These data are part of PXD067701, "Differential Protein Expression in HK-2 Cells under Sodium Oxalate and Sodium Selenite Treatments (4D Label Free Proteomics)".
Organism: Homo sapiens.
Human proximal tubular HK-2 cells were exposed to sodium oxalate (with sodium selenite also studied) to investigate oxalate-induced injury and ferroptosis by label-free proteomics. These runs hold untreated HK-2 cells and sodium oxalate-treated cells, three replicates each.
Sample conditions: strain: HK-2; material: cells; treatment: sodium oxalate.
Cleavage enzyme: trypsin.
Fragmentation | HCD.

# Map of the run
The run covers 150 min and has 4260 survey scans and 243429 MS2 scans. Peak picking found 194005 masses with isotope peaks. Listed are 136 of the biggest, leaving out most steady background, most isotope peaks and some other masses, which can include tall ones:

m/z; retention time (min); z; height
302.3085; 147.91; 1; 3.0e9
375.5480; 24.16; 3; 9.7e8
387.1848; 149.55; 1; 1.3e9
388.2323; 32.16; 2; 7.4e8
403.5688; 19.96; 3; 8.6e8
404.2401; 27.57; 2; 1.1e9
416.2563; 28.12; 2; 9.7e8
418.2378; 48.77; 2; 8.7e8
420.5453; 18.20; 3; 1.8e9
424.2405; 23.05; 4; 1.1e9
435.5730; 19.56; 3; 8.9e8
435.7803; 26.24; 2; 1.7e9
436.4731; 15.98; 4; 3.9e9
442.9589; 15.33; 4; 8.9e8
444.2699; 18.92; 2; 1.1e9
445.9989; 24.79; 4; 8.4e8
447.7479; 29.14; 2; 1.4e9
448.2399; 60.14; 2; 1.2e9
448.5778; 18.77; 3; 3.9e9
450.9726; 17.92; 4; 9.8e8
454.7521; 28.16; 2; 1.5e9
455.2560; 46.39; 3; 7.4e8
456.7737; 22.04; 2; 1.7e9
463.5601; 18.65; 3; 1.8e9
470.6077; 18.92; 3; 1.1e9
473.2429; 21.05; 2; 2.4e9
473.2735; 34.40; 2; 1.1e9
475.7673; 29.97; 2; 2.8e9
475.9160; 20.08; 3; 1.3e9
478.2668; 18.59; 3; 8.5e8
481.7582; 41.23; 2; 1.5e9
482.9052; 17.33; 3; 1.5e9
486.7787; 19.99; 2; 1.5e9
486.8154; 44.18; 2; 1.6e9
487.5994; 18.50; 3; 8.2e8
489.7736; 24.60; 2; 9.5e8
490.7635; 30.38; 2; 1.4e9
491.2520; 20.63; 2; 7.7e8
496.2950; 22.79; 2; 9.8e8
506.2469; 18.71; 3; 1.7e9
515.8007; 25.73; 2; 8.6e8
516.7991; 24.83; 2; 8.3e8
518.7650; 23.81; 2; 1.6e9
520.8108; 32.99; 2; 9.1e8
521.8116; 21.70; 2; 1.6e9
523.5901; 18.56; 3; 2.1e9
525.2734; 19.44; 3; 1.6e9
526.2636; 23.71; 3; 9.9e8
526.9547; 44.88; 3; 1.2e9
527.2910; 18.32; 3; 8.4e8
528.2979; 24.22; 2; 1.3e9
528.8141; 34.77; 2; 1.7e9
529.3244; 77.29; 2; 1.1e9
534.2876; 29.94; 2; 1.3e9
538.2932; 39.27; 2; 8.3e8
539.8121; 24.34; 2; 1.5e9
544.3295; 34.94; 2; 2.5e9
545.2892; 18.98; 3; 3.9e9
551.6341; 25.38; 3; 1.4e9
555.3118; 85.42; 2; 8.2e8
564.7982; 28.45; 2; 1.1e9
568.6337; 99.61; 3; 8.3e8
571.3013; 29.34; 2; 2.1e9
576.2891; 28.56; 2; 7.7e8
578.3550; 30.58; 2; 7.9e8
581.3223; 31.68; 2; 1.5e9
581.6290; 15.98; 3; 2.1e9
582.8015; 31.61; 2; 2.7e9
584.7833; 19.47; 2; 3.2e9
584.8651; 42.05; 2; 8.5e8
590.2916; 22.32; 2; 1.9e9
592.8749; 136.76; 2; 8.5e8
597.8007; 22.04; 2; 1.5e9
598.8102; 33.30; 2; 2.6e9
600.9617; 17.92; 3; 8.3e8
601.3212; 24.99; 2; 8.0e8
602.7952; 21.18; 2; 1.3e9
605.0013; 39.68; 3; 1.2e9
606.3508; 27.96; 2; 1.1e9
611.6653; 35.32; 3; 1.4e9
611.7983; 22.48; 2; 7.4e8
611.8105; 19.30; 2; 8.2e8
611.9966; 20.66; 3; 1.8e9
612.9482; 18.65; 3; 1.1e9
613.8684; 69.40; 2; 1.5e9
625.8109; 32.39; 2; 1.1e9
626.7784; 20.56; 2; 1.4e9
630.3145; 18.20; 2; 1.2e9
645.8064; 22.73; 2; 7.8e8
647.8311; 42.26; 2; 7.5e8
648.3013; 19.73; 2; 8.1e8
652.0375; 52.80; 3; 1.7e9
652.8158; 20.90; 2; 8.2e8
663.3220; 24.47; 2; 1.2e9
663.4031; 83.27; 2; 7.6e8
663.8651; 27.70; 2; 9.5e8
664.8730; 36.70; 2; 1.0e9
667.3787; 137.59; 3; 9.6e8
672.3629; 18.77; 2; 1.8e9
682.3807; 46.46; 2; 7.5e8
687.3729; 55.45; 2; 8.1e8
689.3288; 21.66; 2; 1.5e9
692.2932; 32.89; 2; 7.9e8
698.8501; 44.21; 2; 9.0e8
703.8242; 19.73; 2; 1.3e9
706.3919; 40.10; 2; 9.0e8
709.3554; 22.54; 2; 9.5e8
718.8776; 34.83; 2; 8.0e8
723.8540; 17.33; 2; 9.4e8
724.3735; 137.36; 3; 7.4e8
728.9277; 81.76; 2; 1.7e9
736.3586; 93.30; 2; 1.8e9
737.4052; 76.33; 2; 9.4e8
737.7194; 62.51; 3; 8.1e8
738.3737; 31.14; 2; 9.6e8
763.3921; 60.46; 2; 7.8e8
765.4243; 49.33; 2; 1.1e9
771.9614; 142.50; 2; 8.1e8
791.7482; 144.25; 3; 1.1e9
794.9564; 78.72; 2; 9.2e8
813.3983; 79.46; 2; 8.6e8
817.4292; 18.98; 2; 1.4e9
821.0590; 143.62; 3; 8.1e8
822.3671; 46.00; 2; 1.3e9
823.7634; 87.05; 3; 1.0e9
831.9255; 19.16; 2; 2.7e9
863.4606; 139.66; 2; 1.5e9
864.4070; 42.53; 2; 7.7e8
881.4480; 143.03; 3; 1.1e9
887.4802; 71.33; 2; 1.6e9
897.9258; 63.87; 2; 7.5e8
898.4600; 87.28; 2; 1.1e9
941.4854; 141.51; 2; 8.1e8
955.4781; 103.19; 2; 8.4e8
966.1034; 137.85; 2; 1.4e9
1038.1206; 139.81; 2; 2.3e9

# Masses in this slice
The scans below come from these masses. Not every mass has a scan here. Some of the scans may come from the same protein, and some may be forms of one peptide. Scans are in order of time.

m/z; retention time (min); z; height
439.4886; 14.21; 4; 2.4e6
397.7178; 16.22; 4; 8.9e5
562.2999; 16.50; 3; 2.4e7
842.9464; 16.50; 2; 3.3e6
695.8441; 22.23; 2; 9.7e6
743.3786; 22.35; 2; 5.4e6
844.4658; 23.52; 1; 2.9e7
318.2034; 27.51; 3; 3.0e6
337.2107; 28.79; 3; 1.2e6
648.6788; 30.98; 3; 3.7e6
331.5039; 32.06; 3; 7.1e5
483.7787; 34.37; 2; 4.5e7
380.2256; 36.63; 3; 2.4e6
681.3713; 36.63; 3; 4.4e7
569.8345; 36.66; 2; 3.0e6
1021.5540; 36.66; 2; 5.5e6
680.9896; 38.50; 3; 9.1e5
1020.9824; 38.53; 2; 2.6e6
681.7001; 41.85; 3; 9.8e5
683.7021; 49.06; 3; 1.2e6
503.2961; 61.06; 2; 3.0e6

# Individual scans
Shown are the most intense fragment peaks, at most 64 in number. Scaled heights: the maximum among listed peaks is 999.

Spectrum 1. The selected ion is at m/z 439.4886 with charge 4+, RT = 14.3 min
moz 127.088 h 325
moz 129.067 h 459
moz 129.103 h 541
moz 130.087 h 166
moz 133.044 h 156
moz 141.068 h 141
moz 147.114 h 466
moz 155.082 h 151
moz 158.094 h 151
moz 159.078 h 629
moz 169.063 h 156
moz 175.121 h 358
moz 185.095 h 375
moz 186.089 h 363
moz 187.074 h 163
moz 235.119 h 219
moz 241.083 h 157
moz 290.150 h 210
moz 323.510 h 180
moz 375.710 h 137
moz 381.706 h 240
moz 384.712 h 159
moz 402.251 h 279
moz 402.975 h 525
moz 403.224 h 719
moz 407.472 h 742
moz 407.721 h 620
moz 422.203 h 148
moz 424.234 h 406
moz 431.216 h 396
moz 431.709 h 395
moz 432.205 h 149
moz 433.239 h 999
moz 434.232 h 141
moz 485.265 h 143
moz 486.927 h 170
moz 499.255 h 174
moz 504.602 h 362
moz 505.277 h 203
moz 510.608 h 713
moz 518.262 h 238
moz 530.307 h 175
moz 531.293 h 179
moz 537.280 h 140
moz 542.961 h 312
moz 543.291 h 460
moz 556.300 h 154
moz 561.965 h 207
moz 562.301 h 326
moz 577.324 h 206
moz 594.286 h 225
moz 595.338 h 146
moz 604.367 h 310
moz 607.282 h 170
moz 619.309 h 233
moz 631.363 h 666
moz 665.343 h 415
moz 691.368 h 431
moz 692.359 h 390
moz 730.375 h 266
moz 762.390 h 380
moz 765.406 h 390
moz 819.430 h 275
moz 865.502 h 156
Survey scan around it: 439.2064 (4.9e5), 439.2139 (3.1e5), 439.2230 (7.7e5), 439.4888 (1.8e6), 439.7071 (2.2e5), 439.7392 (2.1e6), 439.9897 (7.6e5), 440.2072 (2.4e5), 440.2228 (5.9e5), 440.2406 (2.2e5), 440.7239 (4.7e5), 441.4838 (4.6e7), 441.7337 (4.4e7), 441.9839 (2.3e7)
Interpreted peaks:
129.067,b2
158.094,y1-NH3
175.121,y1
375.710,y6-H2O²⁺
384.712,y6²⁺
402.251,y3
407.472,y14⁴⁺
407.721,y14⁴⁺ M+1
424.234,y7-H2O²⁺
433.239,y7²⁺
486.927,y12³⁺
510.608,y13³⁺
530.307,y4
537.280,y9-H2O²⁺
542.961,y14³⁺
543.291,y14³⁺ M+1
561.965,y15³⁺
562.301,y15³⁺ M+1
631.363,y5
765.406,y13²⁺
Candidate: AGPANRPPEPHTQVQR (99%)
Protein: Msx2-interacting protein (SPEN, Q96T58)

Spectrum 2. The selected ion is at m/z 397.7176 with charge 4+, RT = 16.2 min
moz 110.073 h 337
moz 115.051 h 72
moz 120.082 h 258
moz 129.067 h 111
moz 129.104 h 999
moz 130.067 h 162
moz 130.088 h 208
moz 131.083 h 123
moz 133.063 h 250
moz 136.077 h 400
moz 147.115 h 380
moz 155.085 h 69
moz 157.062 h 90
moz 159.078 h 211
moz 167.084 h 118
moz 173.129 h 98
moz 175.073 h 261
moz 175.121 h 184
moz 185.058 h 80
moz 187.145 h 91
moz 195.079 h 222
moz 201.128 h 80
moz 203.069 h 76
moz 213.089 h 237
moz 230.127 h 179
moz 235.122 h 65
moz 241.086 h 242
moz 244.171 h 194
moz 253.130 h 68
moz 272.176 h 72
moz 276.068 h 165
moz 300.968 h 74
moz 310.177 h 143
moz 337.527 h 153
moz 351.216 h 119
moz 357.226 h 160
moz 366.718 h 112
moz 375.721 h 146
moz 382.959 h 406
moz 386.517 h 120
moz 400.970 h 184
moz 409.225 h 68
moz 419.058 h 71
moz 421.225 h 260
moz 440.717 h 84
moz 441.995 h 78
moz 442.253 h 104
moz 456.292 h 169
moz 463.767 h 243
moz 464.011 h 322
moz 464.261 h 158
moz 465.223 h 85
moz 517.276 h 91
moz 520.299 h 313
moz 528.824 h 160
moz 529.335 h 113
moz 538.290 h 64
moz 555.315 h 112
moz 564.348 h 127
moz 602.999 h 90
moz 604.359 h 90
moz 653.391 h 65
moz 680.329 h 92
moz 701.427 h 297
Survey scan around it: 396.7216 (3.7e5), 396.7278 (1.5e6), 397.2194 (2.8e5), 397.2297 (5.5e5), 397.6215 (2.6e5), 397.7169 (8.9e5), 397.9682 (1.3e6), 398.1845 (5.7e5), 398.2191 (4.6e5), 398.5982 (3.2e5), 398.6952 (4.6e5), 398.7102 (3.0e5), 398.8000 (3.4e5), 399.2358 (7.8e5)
Interpreted peaks:
129.104,y1-H2O
130.088,y1-NH3
147.115,y1
241.086,b2-H2O
351.216,y6²⁺
528.824,y9²⁺
564.348,y10²⁺
604.359,y5
701.427,y6
Candidate: EEDSANLKPSELKK (90%)
Protein: CD2-associated protein (CD2AP, Q9Y5K6)

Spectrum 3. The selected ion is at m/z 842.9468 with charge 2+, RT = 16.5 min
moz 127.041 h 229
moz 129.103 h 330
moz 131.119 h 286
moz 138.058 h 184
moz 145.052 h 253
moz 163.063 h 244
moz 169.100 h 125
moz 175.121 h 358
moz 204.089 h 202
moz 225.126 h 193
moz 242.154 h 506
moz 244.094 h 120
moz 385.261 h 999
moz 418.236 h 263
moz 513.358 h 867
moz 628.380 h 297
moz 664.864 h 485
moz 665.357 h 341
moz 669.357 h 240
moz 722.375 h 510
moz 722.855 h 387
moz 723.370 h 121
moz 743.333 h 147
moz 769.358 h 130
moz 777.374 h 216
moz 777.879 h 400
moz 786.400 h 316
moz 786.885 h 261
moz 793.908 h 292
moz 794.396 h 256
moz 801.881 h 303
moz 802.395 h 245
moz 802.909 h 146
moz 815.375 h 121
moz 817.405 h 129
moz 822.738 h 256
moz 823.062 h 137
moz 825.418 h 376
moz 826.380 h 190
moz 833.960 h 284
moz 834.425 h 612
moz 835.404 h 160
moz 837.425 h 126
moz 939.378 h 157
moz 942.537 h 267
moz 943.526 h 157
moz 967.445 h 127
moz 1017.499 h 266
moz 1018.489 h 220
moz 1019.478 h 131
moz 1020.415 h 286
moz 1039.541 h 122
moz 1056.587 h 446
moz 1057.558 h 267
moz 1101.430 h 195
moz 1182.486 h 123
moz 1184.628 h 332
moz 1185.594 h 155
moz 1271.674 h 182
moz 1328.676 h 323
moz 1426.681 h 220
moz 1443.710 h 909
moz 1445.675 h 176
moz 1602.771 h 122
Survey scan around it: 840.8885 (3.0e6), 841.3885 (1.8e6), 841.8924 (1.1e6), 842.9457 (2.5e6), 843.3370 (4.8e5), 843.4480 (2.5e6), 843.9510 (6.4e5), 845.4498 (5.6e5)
Interpreted peaks:
175.121,y1
225.126,b2-NH3
242.154,b2
244.094,internal QD
385.261,y3
513.358,y4
628.380,y5
664.864,y12²⁺
722.375,y13²⁺
743.333,b7
777.374,y14-H2O²⁺
777.879,y14-NH3²⁺
786.400,y14²⁺
826.380,b8-H2O
834.425,parent-NH3²⁺
942.537,y8
1039.541,y9-NH3
1056.587,y9
1184.628,y10
1271.674,y11
1328.676,y12
1426.681,y13-NH3
1443.710,y13
Candidate: IQDGSQNTNVDKPLR (99%)
Protein: Far upstream element-binding protein 2 (KHSRP, Q92945)

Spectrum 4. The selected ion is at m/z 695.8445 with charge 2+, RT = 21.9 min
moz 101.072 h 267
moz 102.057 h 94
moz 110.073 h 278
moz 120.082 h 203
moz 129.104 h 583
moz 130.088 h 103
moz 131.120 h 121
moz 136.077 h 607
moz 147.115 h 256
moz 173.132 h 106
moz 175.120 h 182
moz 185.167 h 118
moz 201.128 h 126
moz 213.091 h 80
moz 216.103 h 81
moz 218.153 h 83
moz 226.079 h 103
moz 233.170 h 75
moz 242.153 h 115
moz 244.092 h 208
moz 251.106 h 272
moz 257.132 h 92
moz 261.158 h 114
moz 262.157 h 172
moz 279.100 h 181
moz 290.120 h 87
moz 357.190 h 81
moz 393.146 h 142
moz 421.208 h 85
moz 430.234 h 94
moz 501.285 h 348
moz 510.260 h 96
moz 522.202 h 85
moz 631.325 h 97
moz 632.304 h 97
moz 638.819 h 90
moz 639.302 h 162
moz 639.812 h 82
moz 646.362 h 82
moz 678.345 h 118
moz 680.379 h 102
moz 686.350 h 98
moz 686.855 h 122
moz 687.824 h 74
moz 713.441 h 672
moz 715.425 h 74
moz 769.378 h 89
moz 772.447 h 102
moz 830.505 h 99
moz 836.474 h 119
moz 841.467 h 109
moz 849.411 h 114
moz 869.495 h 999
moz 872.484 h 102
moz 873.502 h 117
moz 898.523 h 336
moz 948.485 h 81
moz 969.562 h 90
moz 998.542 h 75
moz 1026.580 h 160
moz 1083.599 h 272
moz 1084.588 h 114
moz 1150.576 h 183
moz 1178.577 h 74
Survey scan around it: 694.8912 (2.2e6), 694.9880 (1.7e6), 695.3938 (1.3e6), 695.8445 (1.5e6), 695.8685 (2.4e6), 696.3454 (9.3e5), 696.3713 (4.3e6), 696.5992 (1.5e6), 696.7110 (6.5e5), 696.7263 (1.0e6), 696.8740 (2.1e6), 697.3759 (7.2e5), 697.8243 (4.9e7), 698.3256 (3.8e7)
Interpreted peaks:
102.057,E immonium
136.077,Y immonium
175.120,y1
251.106,a2
279.100,b2
393.146,b3
501.285,y5
715.425,y7
772.447,y8
869.495,y9
998.542,y10
Candidate: DYNEPGTIPSAAR (99%)
Protein: Msx2-interacting protein (SPEN, Q96T58)

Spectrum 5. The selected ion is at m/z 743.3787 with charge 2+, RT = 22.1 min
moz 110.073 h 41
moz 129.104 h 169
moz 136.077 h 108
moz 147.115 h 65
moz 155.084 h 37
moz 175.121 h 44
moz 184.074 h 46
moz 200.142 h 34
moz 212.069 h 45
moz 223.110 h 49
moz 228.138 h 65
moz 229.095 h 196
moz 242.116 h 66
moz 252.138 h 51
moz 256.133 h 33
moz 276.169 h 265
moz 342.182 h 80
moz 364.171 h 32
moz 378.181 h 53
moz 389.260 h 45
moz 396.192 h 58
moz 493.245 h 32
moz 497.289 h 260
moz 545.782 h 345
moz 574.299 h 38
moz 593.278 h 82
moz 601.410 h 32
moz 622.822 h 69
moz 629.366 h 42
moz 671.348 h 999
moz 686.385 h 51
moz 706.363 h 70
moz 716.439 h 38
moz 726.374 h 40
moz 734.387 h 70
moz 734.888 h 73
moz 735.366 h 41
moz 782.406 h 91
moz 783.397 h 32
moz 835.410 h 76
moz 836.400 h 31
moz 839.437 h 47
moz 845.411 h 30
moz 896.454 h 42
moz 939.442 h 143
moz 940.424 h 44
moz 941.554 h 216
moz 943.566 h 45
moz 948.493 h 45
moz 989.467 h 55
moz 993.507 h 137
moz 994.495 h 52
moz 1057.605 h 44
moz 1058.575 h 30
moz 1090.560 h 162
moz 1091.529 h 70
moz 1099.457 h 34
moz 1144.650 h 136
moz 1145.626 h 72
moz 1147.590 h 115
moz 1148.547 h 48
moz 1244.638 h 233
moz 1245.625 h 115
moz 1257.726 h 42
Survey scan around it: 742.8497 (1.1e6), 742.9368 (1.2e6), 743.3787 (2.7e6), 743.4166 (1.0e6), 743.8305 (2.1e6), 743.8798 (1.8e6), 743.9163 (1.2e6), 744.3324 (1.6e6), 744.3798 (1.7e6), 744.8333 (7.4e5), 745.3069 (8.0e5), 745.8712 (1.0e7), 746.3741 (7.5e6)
Interpreted peaks:
155.084,internal GP
242.116,b3
252.138,internal GPP
378.181,b5-H2O
396.192,b5
493.245,b6
497.289,y5
545.782,y12²⁺
574.299,y13²⁺
622.822,y14²⁺
671.348,y15²⁺
782.406,y8
783.397,b10-H2O
839.437,y9
896.454,y10
989.467,b12
993.507,y11
1090.560,y12
1147.590,y13
1244.638,y14
Candidate: SGPPGPPGGPGMPPGGR[Methyl] (40%) or none of these (60%)
Protein: Far upstream element-binding protein 2 (KHSRP, Q92945), if the peptide is right

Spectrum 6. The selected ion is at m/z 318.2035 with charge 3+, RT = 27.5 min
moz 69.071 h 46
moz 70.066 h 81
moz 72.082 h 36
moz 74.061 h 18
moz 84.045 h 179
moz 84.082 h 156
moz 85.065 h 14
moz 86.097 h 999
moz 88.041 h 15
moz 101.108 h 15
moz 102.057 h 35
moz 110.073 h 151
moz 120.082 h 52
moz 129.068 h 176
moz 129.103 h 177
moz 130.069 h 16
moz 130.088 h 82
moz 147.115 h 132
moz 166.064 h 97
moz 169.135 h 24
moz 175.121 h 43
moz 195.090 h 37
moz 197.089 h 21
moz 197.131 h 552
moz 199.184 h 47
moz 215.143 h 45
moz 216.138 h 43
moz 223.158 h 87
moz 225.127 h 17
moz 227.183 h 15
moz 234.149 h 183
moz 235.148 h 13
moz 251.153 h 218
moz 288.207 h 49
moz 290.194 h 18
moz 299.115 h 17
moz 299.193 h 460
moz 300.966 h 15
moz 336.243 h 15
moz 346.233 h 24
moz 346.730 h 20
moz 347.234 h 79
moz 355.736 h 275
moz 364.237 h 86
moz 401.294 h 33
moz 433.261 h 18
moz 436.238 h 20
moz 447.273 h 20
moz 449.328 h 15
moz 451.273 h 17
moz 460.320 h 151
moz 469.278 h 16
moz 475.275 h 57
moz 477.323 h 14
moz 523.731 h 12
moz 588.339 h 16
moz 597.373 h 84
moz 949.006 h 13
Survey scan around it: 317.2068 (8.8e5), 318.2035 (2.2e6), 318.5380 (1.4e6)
Interpreted peaks:
74.061,y1²⁺
84.045,E-H2O immonium
84.082,K-NH3 immonium
86.097,L/I immonium
101.108,K immonium
102.057,a1
110.073,H immonium
129.103,y1-H2O
130.088,y1-NH3
147.115,y1
215.143,a2
216.138,y2-H2O
223.158,internal IH-CO
225.127,b2-H2O
234.149,y2
251.153,internal IH
299.193,y5²⁺
346.730,y6-H2O²⁺
347.234,y3
355.736,y6²⁺
364.237,internal IIH
451.273,internal HLIS
460.320,y4
475.275,b4-H2O
477.323,internal IIHL
597.373,y5
Candidate: EIIHLISK (99%)
Protein: CD2-associated protein (CD2AP, Q9Y5K6)

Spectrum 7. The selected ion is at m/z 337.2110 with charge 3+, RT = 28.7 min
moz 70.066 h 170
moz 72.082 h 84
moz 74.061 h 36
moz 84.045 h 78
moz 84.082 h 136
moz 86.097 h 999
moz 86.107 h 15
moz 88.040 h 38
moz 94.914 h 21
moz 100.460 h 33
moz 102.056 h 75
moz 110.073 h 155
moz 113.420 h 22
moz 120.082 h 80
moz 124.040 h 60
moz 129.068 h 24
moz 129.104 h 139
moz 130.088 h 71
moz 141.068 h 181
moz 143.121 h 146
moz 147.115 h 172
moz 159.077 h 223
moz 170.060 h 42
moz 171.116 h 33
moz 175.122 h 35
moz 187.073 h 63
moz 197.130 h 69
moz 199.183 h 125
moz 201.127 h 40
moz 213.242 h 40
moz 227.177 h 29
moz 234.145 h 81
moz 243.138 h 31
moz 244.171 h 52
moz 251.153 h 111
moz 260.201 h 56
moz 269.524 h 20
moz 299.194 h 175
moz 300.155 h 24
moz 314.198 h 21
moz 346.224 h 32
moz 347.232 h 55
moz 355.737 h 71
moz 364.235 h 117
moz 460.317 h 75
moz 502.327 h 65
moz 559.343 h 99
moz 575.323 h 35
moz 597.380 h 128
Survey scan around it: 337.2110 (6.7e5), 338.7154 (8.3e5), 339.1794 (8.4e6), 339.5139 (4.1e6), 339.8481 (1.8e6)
Against scan 6, this peptide measures about 57.02 Da heavier. Recurring here: scan 6's y1, y1²⁺, y2, y3, y4, y5, y5²⁺ and y6²⁺.
Interpreted peaks:
74.061,y1²⁺
84.045,E-H2O immonium
84.082,K-NH3 immonium
86.097,L/I immonium
102.056,E immonium
110.073,H immonium
129.104,y1-H2O
130.088,y1-NH3
147.115,y1
159.077,a2
187.073,b2
199.183,internal II-CO
201.127,internal IS
227.177,internal II
234.145,y2
243.138,internal EI
251.153,internal IH
299.194,y5²⁺
300.155,b3
347.232,y3
355.737,y6²⁺
460.317,y4
597.380,y5
Candidate: GEIIHLISK (99%)
Protein: CD2-associated protein (CD2AP, Q9Y5K6)

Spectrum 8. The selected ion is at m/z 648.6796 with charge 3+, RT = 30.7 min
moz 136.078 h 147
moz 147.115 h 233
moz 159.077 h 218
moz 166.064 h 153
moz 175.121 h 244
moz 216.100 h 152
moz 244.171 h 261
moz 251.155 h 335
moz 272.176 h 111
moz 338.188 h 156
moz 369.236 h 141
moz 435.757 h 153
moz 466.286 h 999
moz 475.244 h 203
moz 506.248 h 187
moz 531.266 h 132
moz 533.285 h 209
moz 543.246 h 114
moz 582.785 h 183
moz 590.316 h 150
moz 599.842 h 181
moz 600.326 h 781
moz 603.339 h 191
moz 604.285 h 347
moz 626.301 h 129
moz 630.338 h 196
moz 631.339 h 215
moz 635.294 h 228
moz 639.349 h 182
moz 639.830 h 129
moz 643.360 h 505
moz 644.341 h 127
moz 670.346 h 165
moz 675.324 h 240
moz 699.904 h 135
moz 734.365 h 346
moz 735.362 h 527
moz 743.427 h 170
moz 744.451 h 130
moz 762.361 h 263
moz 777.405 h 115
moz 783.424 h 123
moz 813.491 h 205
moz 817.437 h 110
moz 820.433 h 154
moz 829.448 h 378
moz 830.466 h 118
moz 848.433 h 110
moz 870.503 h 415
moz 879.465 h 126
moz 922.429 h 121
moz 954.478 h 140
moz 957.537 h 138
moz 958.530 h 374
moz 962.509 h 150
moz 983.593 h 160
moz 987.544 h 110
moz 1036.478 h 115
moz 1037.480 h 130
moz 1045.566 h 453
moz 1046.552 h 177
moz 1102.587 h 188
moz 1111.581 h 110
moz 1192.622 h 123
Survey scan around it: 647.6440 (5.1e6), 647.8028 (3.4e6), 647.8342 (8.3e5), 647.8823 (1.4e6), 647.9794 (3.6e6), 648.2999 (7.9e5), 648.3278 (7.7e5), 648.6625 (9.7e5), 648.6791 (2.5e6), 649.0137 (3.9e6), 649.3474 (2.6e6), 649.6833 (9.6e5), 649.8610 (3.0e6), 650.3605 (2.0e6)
Interpreted peaks:
159.077,b2
175.121,y1
272.176,y2
369.236,y3
435.757,y8²⁺
466.286,y4
599.842,y11²⁺
603.339,y5
643.360,y12²⁺
699.904,y13²⁺
743.427,y14²⁺
813.491,y7
820.433,y16-H2O²⁺
829.448,y16²⁺
870.503,y8
983.593,y9
Candidate: ASQGDSISSQLGPIHPPPR (99%)
Protein: Far upstream element-binding protein 2 (KHSRP, Q92945)

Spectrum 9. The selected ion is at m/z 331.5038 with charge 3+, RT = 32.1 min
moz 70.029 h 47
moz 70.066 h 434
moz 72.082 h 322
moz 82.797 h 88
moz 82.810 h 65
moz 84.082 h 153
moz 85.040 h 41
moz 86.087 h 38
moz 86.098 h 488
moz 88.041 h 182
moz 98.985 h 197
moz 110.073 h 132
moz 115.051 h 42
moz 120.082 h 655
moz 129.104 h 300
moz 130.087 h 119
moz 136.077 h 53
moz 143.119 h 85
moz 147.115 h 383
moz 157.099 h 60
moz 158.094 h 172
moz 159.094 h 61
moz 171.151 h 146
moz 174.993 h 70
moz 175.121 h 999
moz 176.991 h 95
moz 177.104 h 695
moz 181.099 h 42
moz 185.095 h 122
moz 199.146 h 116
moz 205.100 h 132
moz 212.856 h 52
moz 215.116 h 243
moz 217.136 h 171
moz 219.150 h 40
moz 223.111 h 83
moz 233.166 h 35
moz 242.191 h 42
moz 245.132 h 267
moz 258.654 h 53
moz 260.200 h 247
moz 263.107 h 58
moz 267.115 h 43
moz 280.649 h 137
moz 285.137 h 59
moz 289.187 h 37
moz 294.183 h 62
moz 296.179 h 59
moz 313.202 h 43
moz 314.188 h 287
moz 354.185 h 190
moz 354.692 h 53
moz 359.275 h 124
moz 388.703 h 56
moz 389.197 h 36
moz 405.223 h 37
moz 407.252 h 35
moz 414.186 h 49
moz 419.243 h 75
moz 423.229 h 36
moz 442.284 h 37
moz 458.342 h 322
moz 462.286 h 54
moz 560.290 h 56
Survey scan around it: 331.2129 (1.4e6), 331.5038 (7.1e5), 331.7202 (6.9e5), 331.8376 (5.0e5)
Interpreted peaks:
84.082,K-NH3 immonium
86.098,L/I immonium
88.041,a1
110.073,H immonium
120.082,F immonium
129.104,y1-H2O
130.087,y1-NH3
147.115,y1
280.649,y4²⁺
294.183,y2
354.185,y5²⁺
405.223,y3-H2O
414.186,internal FHE
423.229,y3
560.290,y4
Candidate: DGLFHEFK (98%)
Protein: Msx2-interacting protein (SPEN, Q96T58) (or a close relative)

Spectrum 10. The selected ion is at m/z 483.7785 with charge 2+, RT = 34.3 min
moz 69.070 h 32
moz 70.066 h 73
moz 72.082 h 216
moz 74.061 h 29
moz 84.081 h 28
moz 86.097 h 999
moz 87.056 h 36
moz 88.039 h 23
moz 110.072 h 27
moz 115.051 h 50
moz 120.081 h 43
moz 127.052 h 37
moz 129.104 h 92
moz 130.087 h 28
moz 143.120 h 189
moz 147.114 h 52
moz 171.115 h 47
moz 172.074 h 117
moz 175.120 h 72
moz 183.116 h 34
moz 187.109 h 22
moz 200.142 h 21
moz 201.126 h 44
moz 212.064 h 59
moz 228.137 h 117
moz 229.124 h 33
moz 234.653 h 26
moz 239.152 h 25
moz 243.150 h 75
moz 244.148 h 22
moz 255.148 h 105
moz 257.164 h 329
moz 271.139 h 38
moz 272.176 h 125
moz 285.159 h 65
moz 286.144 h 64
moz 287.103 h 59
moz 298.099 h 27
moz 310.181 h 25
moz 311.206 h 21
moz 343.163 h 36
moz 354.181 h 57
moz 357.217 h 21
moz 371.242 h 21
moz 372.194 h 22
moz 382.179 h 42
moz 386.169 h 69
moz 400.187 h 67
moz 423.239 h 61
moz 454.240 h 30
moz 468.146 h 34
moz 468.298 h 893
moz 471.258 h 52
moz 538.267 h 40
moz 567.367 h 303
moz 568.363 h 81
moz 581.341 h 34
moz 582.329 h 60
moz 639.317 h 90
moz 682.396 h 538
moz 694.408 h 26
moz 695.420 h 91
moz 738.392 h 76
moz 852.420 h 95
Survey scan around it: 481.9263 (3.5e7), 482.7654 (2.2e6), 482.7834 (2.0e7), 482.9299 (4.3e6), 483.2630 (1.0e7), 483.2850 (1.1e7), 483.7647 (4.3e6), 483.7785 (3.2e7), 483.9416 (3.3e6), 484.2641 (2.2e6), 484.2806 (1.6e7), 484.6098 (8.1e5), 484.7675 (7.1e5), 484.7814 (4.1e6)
Interpreted peaks:
70.066,P immonium
72.082,V immonium
86.097,L/I immonium
87.056,a2
88.039,D immonium
115.051,b2
143.120,internal GI-CO
171.115,internal GI
172.074,b3
175.120,y1
228.137,internal GGI
255.148,y2-NH3
257.164,a4
272.176,y2
285.159,b4
286.144,internal GID
343.163,internal GGID
371.242,y3
372.194,a5
382.179,b5-H2O
400.187,b5
468.298,y4
567.367,y5
682.396,y6
Candidate: GGGIDVPVPR (99%)
Protein: Far upstream element-binding protein 2 (KHSRP, Q92945)

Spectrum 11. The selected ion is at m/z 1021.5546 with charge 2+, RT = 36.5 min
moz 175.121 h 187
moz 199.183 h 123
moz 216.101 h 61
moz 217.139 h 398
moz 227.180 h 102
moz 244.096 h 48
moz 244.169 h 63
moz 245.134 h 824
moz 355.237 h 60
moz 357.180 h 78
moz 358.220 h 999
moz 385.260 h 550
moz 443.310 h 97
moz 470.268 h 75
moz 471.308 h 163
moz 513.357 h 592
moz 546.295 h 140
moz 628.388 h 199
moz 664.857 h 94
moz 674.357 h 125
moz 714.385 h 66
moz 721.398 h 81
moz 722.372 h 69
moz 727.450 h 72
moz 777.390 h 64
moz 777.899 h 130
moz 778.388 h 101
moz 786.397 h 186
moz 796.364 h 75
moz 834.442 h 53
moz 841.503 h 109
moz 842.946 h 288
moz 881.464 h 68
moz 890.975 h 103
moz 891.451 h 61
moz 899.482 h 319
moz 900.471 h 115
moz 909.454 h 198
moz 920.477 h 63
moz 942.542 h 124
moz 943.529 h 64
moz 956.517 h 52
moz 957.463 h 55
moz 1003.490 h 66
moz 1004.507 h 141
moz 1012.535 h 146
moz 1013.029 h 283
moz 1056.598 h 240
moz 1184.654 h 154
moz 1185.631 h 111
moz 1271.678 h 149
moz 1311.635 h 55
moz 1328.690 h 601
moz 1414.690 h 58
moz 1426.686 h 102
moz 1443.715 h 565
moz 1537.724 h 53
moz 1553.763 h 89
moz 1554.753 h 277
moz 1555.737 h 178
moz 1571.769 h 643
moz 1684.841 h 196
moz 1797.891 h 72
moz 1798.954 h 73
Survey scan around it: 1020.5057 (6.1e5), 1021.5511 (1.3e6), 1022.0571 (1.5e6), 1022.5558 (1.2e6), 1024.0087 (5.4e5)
Relative to scan 3, the neutral mass is about 357.22 Da heavier. The peaks in common include that scan's y9, y10, y11, y12, y12²⁺, y13, y13²⁺ and y14²⁺.
Interpreted peaks:
175.121,y1
216.101,internal SQ
217.139,a2
244.096,internal QD
245.134,b2
355.237,internal LIQ
357.180,internal IQD
358.220,b3
385.260,y3
443.310,a4
470.268,internal LIQD
471.308,b4
513.357,y4
628.388,y5
664.857,y12²⁺
714.385,b6
722.372,y13²⁺
727.450,y6
777.390,y14-H2O²⁺
777.899,y14-NH3²⁺
786.397,y14²⁺
834.442,y15-NH3²⁺
841.503,y7
842.946,y15²⁺
890.975,y16-NH3²⁺
899.482,y16²⁺
942.542,y8
1012.535,parent-H2O²⁺
1013.029,parent-NH3²⁺
1056.598,y9
1184.654,y10
1271.678,y11
1328.690,y12
1414.690,b13
1426.686,y13-NH3
1443.715,y13
1553.763,y14-H2O
1554.753,y14-NH3
1571.769,y14
1684.841,y15
Candidate: MILIQDGSQNTNVDKPLR (99%)
Protein: Far upstream element-binding protein 2 (KHSRP, Q92945)

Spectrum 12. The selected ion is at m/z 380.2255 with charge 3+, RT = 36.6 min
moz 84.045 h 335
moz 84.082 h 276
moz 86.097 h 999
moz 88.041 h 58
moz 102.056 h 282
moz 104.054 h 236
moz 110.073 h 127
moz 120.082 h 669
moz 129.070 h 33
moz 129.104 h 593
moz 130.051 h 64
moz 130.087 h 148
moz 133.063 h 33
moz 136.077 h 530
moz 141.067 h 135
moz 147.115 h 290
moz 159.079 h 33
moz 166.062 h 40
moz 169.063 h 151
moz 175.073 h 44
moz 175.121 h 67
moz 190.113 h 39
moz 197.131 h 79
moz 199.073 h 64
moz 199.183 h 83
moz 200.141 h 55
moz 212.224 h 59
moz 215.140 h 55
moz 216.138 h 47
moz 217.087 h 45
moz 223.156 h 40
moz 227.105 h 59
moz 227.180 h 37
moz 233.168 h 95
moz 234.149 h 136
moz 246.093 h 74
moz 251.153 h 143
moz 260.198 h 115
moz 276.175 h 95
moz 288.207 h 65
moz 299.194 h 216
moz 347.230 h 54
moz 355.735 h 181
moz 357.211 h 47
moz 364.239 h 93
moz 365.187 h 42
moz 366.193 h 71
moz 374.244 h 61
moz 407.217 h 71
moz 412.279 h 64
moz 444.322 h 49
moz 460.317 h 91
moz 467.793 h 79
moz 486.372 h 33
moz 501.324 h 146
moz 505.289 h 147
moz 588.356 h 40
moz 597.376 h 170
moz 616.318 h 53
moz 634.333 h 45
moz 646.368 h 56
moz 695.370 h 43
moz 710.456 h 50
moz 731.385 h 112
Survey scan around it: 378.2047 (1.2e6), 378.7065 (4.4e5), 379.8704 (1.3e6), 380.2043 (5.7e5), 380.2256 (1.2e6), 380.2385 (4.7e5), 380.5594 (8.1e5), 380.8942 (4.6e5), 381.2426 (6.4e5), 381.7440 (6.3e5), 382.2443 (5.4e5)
Relative to scan 7, this peptide measures about 129.04 Da heavier. The peaks in common include scan 7's y1, y2, y3, y4, y5, y5²⁺ and y6²⁺.
Interpreted peaks:
84.045,E-H2O immonium
84.082,K-NH3 immonium
86.097,L/I immonium
102.056,a1
110.073,H immonium
129.104,y1-H2O
130.087,y1-NH3
147.115,y1
159.079,a2
169.063,b2-H2O
216.138,y2-H2O
234.149,y2
299.194,y5²⁺
347.230,y3
355.735,y6²⁺
364.239,internal IIH
412.279,y7²⁺
460.317,y4
467.793,y8-H2O²⁺
597.376,y5
710.456,y6
Candidate: EGEIIHLISK (99%)
Protein: CD2-associated protein (CD2AP, Q9Y5K6)
Another precursor seems to contribute: FKMPEMNIK (3+), giving y2 260.198, b2 276.175, y3 374.244, b3 407.217, y4 505.289, y5 634.333, y6 731.385

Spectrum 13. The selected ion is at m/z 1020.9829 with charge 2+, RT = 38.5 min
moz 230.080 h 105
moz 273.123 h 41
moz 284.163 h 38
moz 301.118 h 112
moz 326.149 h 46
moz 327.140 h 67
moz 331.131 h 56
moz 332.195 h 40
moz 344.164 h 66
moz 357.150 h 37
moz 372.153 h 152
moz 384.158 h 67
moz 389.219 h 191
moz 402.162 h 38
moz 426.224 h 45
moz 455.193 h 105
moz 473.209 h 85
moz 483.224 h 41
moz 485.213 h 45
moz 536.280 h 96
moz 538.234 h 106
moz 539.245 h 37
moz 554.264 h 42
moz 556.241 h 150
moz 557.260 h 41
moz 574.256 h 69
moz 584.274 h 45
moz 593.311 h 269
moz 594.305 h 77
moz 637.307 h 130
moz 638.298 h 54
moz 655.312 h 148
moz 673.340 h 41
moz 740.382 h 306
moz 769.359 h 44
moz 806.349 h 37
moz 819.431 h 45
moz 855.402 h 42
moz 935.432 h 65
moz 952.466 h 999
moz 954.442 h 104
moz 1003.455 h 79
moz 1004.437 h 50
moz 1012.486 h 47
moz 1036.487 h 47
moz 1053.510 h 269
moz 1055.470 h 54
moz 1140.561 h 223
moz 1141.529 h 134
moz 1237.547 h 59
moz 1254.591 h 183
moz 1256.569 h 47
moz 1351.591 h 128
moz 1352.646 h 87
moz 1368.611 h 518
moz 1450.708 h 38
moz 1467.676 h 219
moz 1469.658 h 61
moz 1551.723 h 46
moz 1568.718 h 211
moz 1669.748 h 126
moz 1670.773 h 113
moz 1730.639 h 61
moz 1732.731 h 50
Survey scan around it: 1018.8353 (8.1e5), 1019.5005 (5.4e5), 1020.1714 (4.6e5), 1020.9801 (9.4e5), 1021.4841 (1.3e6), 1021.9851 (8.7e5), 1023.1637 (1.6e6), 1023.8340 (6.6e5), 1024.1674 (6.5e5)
Interpreted peaks:
230.080,b3
273.123,a4
301.118,b4
332.195,y3
372.153,b5
389.219,y4
455.193,b6-H2O
473.209,b6
536.280,y5
556.241,b7-H2O
574.256,b7
593.311,y6
655.312,b8-H2O
740.382,y7
769.359,b9-H2O
855.402,y8
935.432,y9-NH3
952.466,y9
1036.487,y10-NH3
1053.510,y10
1140.561,y11
1237.547,y12-NH3
1254.591,y12
1351.591,y13-NH3
1368.611,y13
1467.676,y14
1551.723,y15-NH3
1568.718,y15
Candidate: GGDAATTVNNSTPDFGFGGQK (99%)
Protein: Far upstream element-binding protein 2 (KHSRP, Q92945)

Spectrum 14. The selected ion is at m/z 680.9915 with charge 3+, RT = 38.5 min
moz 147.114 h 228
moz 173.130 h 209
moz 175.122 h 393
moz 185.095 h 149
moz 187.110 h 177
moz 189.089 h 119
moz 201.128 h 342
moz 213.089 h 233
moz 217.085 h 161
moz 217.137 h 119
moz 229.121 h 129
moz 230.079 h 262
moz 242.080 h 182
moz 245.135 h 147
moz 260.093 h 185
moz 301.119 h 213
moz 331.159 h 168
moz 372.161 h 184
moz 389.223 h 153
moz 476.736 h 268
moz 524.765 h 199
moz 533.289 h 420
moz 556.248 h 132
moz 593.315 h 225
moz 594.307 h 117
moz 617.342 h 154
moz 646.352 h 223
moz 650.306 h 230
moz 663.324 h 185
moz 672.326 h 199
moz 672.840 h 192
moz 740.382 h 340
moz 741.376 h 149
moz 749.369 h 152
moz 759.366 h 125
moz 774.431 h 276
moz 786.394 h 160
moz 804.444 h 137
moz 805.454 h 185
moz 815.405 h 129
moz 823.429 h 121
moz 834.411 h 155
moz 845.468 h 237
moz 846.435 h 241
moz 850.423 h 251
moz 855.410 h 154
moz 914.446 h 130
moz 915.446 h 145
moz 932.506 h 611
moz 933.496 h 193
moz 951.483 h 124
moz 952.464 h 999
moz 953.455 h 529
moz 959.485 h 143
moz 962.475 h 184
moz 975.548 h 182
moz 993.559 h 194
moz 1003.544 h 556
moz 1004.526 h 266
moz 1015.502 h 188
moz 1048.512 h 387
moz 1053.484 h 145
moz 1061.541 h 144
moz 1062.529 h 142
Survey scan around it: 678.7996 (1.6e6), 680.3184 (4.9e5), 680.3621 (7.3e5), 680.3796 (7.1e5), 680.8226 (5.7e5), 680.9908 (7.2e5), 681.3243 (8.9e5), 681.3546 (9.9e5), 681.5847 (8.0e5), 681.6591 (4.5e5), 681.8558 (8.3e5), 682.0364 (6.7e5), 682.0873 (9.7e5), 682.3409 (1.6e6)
Same neutral mass as scan 13, in a different charge state and at about the same time. Recurring here: scan 13's b3, b4, b5, y4, y6, y7, y8 and y9.
Interpreted peaks:
147.114,y1
230.079,b3
301.119,b4
372.161,b5
389.223,y4
476.736,y9²⁺
556.248,b7-H2O
593.315,y6
740.382,y7
855.410,y8
952.464,y9
Candidate: GGDAATTVNNSTPDFGFGGQK (90%)
Protein: Far upstream element-binding protein 2 (KHSRP, Q92945)

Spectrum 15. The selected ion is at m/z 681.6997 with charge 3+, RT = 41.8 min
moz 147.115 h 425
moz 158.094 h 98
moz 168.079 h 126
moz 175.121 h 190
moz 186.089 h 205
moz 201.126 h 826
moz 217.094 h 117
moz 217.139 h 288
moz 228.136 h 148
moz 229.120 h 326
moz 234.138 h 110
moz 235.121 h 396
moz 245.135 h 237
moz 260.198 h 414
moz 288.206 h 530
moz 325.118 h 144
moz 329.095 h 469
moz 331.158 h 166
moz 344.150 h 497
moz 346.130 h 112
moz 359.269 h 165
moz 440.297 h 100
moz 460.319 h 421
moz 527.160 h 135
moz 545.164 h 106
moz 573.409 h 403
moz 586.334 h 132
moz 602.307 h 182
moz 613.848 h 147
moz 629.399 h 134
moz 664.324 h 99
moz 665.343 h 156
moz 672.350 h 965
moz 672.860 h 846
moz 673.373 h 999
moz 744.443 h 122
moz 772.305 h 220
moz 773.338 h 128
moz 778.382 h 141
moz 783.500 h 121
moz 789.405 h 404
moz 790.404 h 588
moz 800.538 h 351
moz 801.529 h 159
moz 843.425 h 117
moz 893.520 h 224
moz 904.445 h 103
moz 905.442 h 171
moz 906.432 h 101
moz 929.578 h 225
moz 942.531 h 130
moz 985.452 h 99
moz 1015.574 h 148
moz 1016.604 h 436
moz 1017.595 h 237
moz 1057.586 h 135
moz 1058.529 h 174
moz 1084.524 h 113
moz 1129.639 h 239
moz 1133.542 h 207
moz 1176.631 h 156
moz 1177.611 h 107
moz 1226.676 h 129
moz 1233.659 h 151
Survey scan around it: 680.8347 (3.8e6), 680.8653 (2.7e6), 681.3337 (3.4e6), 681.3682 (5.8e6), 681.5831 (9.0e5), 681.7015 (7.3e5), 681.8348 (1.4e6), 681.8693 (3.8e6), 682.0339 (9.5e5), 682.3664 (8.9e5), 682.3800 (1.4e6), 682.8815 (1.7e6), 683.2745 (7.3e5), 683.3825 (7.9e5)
Interpreted peaks:
158.094,y1-NH3
175.121,y1
217.139,a2
245.135,b2
288.206,y2
665.343,y12²⁺
778.382,y14-NH3²⁺
843.425,y15²⁺
942.531,y8
1057.586,y9
1084.524,b10-NH3
Candidate: MILIQDGSQN[Deamidated]TNVDKPLR (50%) or none of these (50%)
Protein: Far upstream element-binding protein 2 (KHSRP, Q92945), if the peptide is right

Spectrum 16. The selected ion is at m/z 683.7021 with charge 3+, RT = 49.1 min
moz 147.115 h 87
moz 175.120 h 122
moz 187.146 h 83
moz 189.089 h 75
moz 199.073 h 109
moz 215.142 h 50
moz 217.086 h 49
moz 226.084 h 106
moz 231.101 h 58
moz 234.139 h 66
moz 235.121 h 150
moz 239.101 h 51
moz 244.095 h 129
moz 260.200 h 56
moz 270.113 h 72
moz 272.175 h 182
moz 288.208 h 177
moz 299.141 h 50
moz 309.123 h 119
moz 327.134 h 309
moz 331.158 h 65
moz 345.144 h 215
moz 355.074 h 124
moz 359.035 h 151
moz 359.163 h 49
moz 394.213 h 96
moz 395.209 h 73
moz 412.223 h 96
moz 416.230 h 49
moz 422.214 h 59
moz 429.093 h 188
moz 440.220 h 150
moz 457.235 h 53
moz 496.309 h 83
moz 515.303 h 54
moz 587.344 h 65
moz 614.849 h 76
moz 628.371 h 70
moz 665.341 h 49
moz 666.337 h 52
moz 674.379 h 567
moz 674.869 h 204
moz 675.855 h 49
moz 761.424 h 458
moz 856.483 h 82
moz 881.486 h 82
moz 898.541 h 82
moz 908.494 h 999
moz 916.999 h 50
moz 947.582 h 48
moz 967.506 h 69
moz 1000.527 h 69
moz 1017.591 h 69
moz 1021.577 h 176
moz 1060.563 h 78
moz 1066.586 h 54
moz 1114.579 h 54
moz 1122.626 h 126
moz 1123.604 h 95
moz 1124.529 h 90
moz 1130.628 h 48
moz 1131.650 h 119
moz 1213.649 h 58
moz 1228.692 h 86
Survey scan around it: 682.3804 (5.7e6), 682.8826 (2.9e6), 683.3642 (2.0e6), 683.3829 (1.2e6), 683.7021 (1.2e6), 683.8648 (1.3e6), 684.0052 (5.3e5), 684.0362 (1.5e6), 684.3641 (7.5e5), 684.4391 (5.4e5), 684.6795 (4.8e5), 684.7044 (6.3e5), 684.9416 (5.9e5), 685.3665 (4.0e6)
Interpreted peaks:
175.120,y1
189.089,a2
199.073,b2-H2O
217.086,b2
270.113,b3-H2O
359.163,b4
412.223,y7²⁺
440.220,b5-H2O
496.309,y4
675.855,y12²⁺
881.486,y16²⁺
908.494,y17-NH3²⁺
916.999,y17²⁺
967.506,y9
1066.586,y10
1213.649,y11
Candidate: DTAAVQLHFVSGNNVLAHR (99%)
Protein: Msx2-interacting protein (SPEN, Q96T58)

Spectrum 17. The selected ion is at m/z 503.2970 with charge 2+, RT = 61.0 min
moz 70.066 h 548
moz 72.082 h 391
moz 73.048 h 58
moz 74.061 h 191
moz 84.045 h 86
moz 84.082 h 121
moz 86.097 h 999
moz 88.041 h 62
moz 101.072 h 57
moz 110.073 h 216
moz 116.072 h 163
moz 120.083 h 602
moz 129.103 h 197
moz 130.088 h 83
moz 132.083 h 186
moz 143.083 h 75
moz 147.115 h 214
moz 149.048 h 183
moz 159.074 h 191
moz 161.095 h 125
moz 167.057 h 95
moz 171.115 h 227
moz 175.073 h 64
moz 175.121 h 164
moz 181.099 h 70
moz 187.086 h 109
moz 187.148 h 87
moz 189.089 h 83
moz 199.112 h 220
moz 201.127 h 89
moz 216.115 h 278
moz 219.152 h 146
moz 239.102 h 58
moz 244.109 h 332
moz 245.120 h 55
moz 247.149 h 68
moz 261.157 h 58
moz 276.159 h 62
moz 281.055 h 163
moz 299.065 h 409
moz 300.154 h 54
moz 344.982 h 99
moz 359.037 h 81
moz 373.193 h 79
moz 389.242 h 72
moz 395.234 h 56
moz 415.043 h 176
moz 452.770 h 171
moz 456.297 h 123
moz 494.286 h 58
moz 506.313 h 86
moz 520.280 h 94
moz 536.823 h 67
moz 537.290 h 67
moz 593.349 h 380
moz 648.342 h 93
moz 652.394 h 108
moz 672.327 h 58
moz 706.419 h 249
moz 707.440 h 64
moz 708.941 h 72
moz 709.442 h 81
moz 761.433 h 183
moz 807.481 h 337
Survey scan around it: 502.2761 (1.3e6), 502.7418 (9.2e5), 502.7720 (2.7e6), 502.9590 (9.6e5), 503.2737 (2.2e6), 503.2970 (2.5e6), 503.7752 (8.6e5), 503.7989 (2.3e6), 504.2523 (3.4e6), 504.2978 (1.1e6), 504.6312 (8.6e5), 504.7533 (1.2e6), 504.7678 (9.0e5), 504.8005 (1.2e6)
Interpreted peaks:
70.066,P immonium
74.061,a1
86.097,L/I immonium
120.083,F immonium
171.115,a2
175.121,y1
181.099,b2-H2O
199.112,b2
395.234,b4-H2O
452.770,y8²⁺
494.286,parent-H2O²⁺
506.313,y4
593.349,y5
807.481,y7
Candidate: TPTLSFLAR (99%)
Protein: MAP7 domain-containing protein 1 (MAP7D1, Q3KQU3)

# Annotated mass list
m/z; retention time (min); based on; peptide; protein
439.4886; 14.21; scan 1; AGPANRPPEPHTQVQR; SPEN
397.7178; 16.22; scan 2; EEDSANLKPSELKK; CD2AP
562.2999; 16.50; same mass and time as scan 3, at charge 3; IQDGSQNTNVDKPLR; KHSRP
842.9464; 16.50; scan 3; IQDGSQNTNVDKPLR; KHSRP
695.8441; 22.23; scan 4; DYNEPGTIPSAAR; SPEN
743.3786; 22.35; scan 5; SGPPGPPGGPGMPPGGR[Methyl] (only a guess); KHSRP, if the peptide is right
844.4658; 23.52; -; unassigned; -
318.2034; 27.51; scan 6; EIIHLISK; CD2AP
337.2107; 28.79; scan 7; GEIIHLISK; CD2AP
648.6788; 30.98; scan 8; ASQGDSISSQLGPIHPPPR; KHSRP
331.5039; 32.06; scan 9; DGLFHEFK; SPEN (or a close relative)
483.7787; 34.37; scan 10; GGGIDVPVPR; KHSRP
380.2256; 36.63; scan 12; EGEIIHLISK; CD2AP
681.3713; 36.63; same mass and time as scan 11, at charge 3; MILIQDGSQNTNVDKPLR; KHSRP
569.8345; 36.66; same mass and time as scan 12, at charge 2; EGEIIHLISK; CD2AP
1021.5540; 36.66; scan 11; MILIQDGSQNTNVDKPLR; KHSRP
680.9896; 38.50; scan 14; GGDAATTVNNSTPDFGFGGQK; KHSRP
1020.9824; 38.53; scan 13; GGDAATTVNNSTPDFGFGGQK; KHSRP
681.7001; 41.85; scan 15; MILIQDGSQN[Deamidated]TNVDKPLR (only a guess); KHSRP, if the peptide is right
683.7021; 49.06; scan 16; DTAAVQLHFVSGNNVLAHR; SPEN
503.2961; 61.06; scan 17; TPTLSFLAR; MAP7D1

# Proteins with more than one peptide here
- Scans 1, 4, 9 and 16: 4 peptides of Msx2-interacting protein (SPEN, Q96T58). These scans cover residues 77-89, 353-360, 3406-3421 and 3518-3536 of its 3664 residues. 1 of the peptides could also come from a close relative.
- Scans 2, 6, 7 and 12: 4 peptides of CD2-associated protein (CD2AP, Q9Y5K6). These scans cover residues 292-301 and 524-537 of its 639 residues.
- Scans 3, 8, 10, 11, 13 and 14: 5 peptides of Far upstream element-binding protein 2 (KHSRP, Q92945). These scans cover residues 89-109, 124-142, 267-284 and 322-331 of its 711 residues. Scans 5 and 15 may belong here too.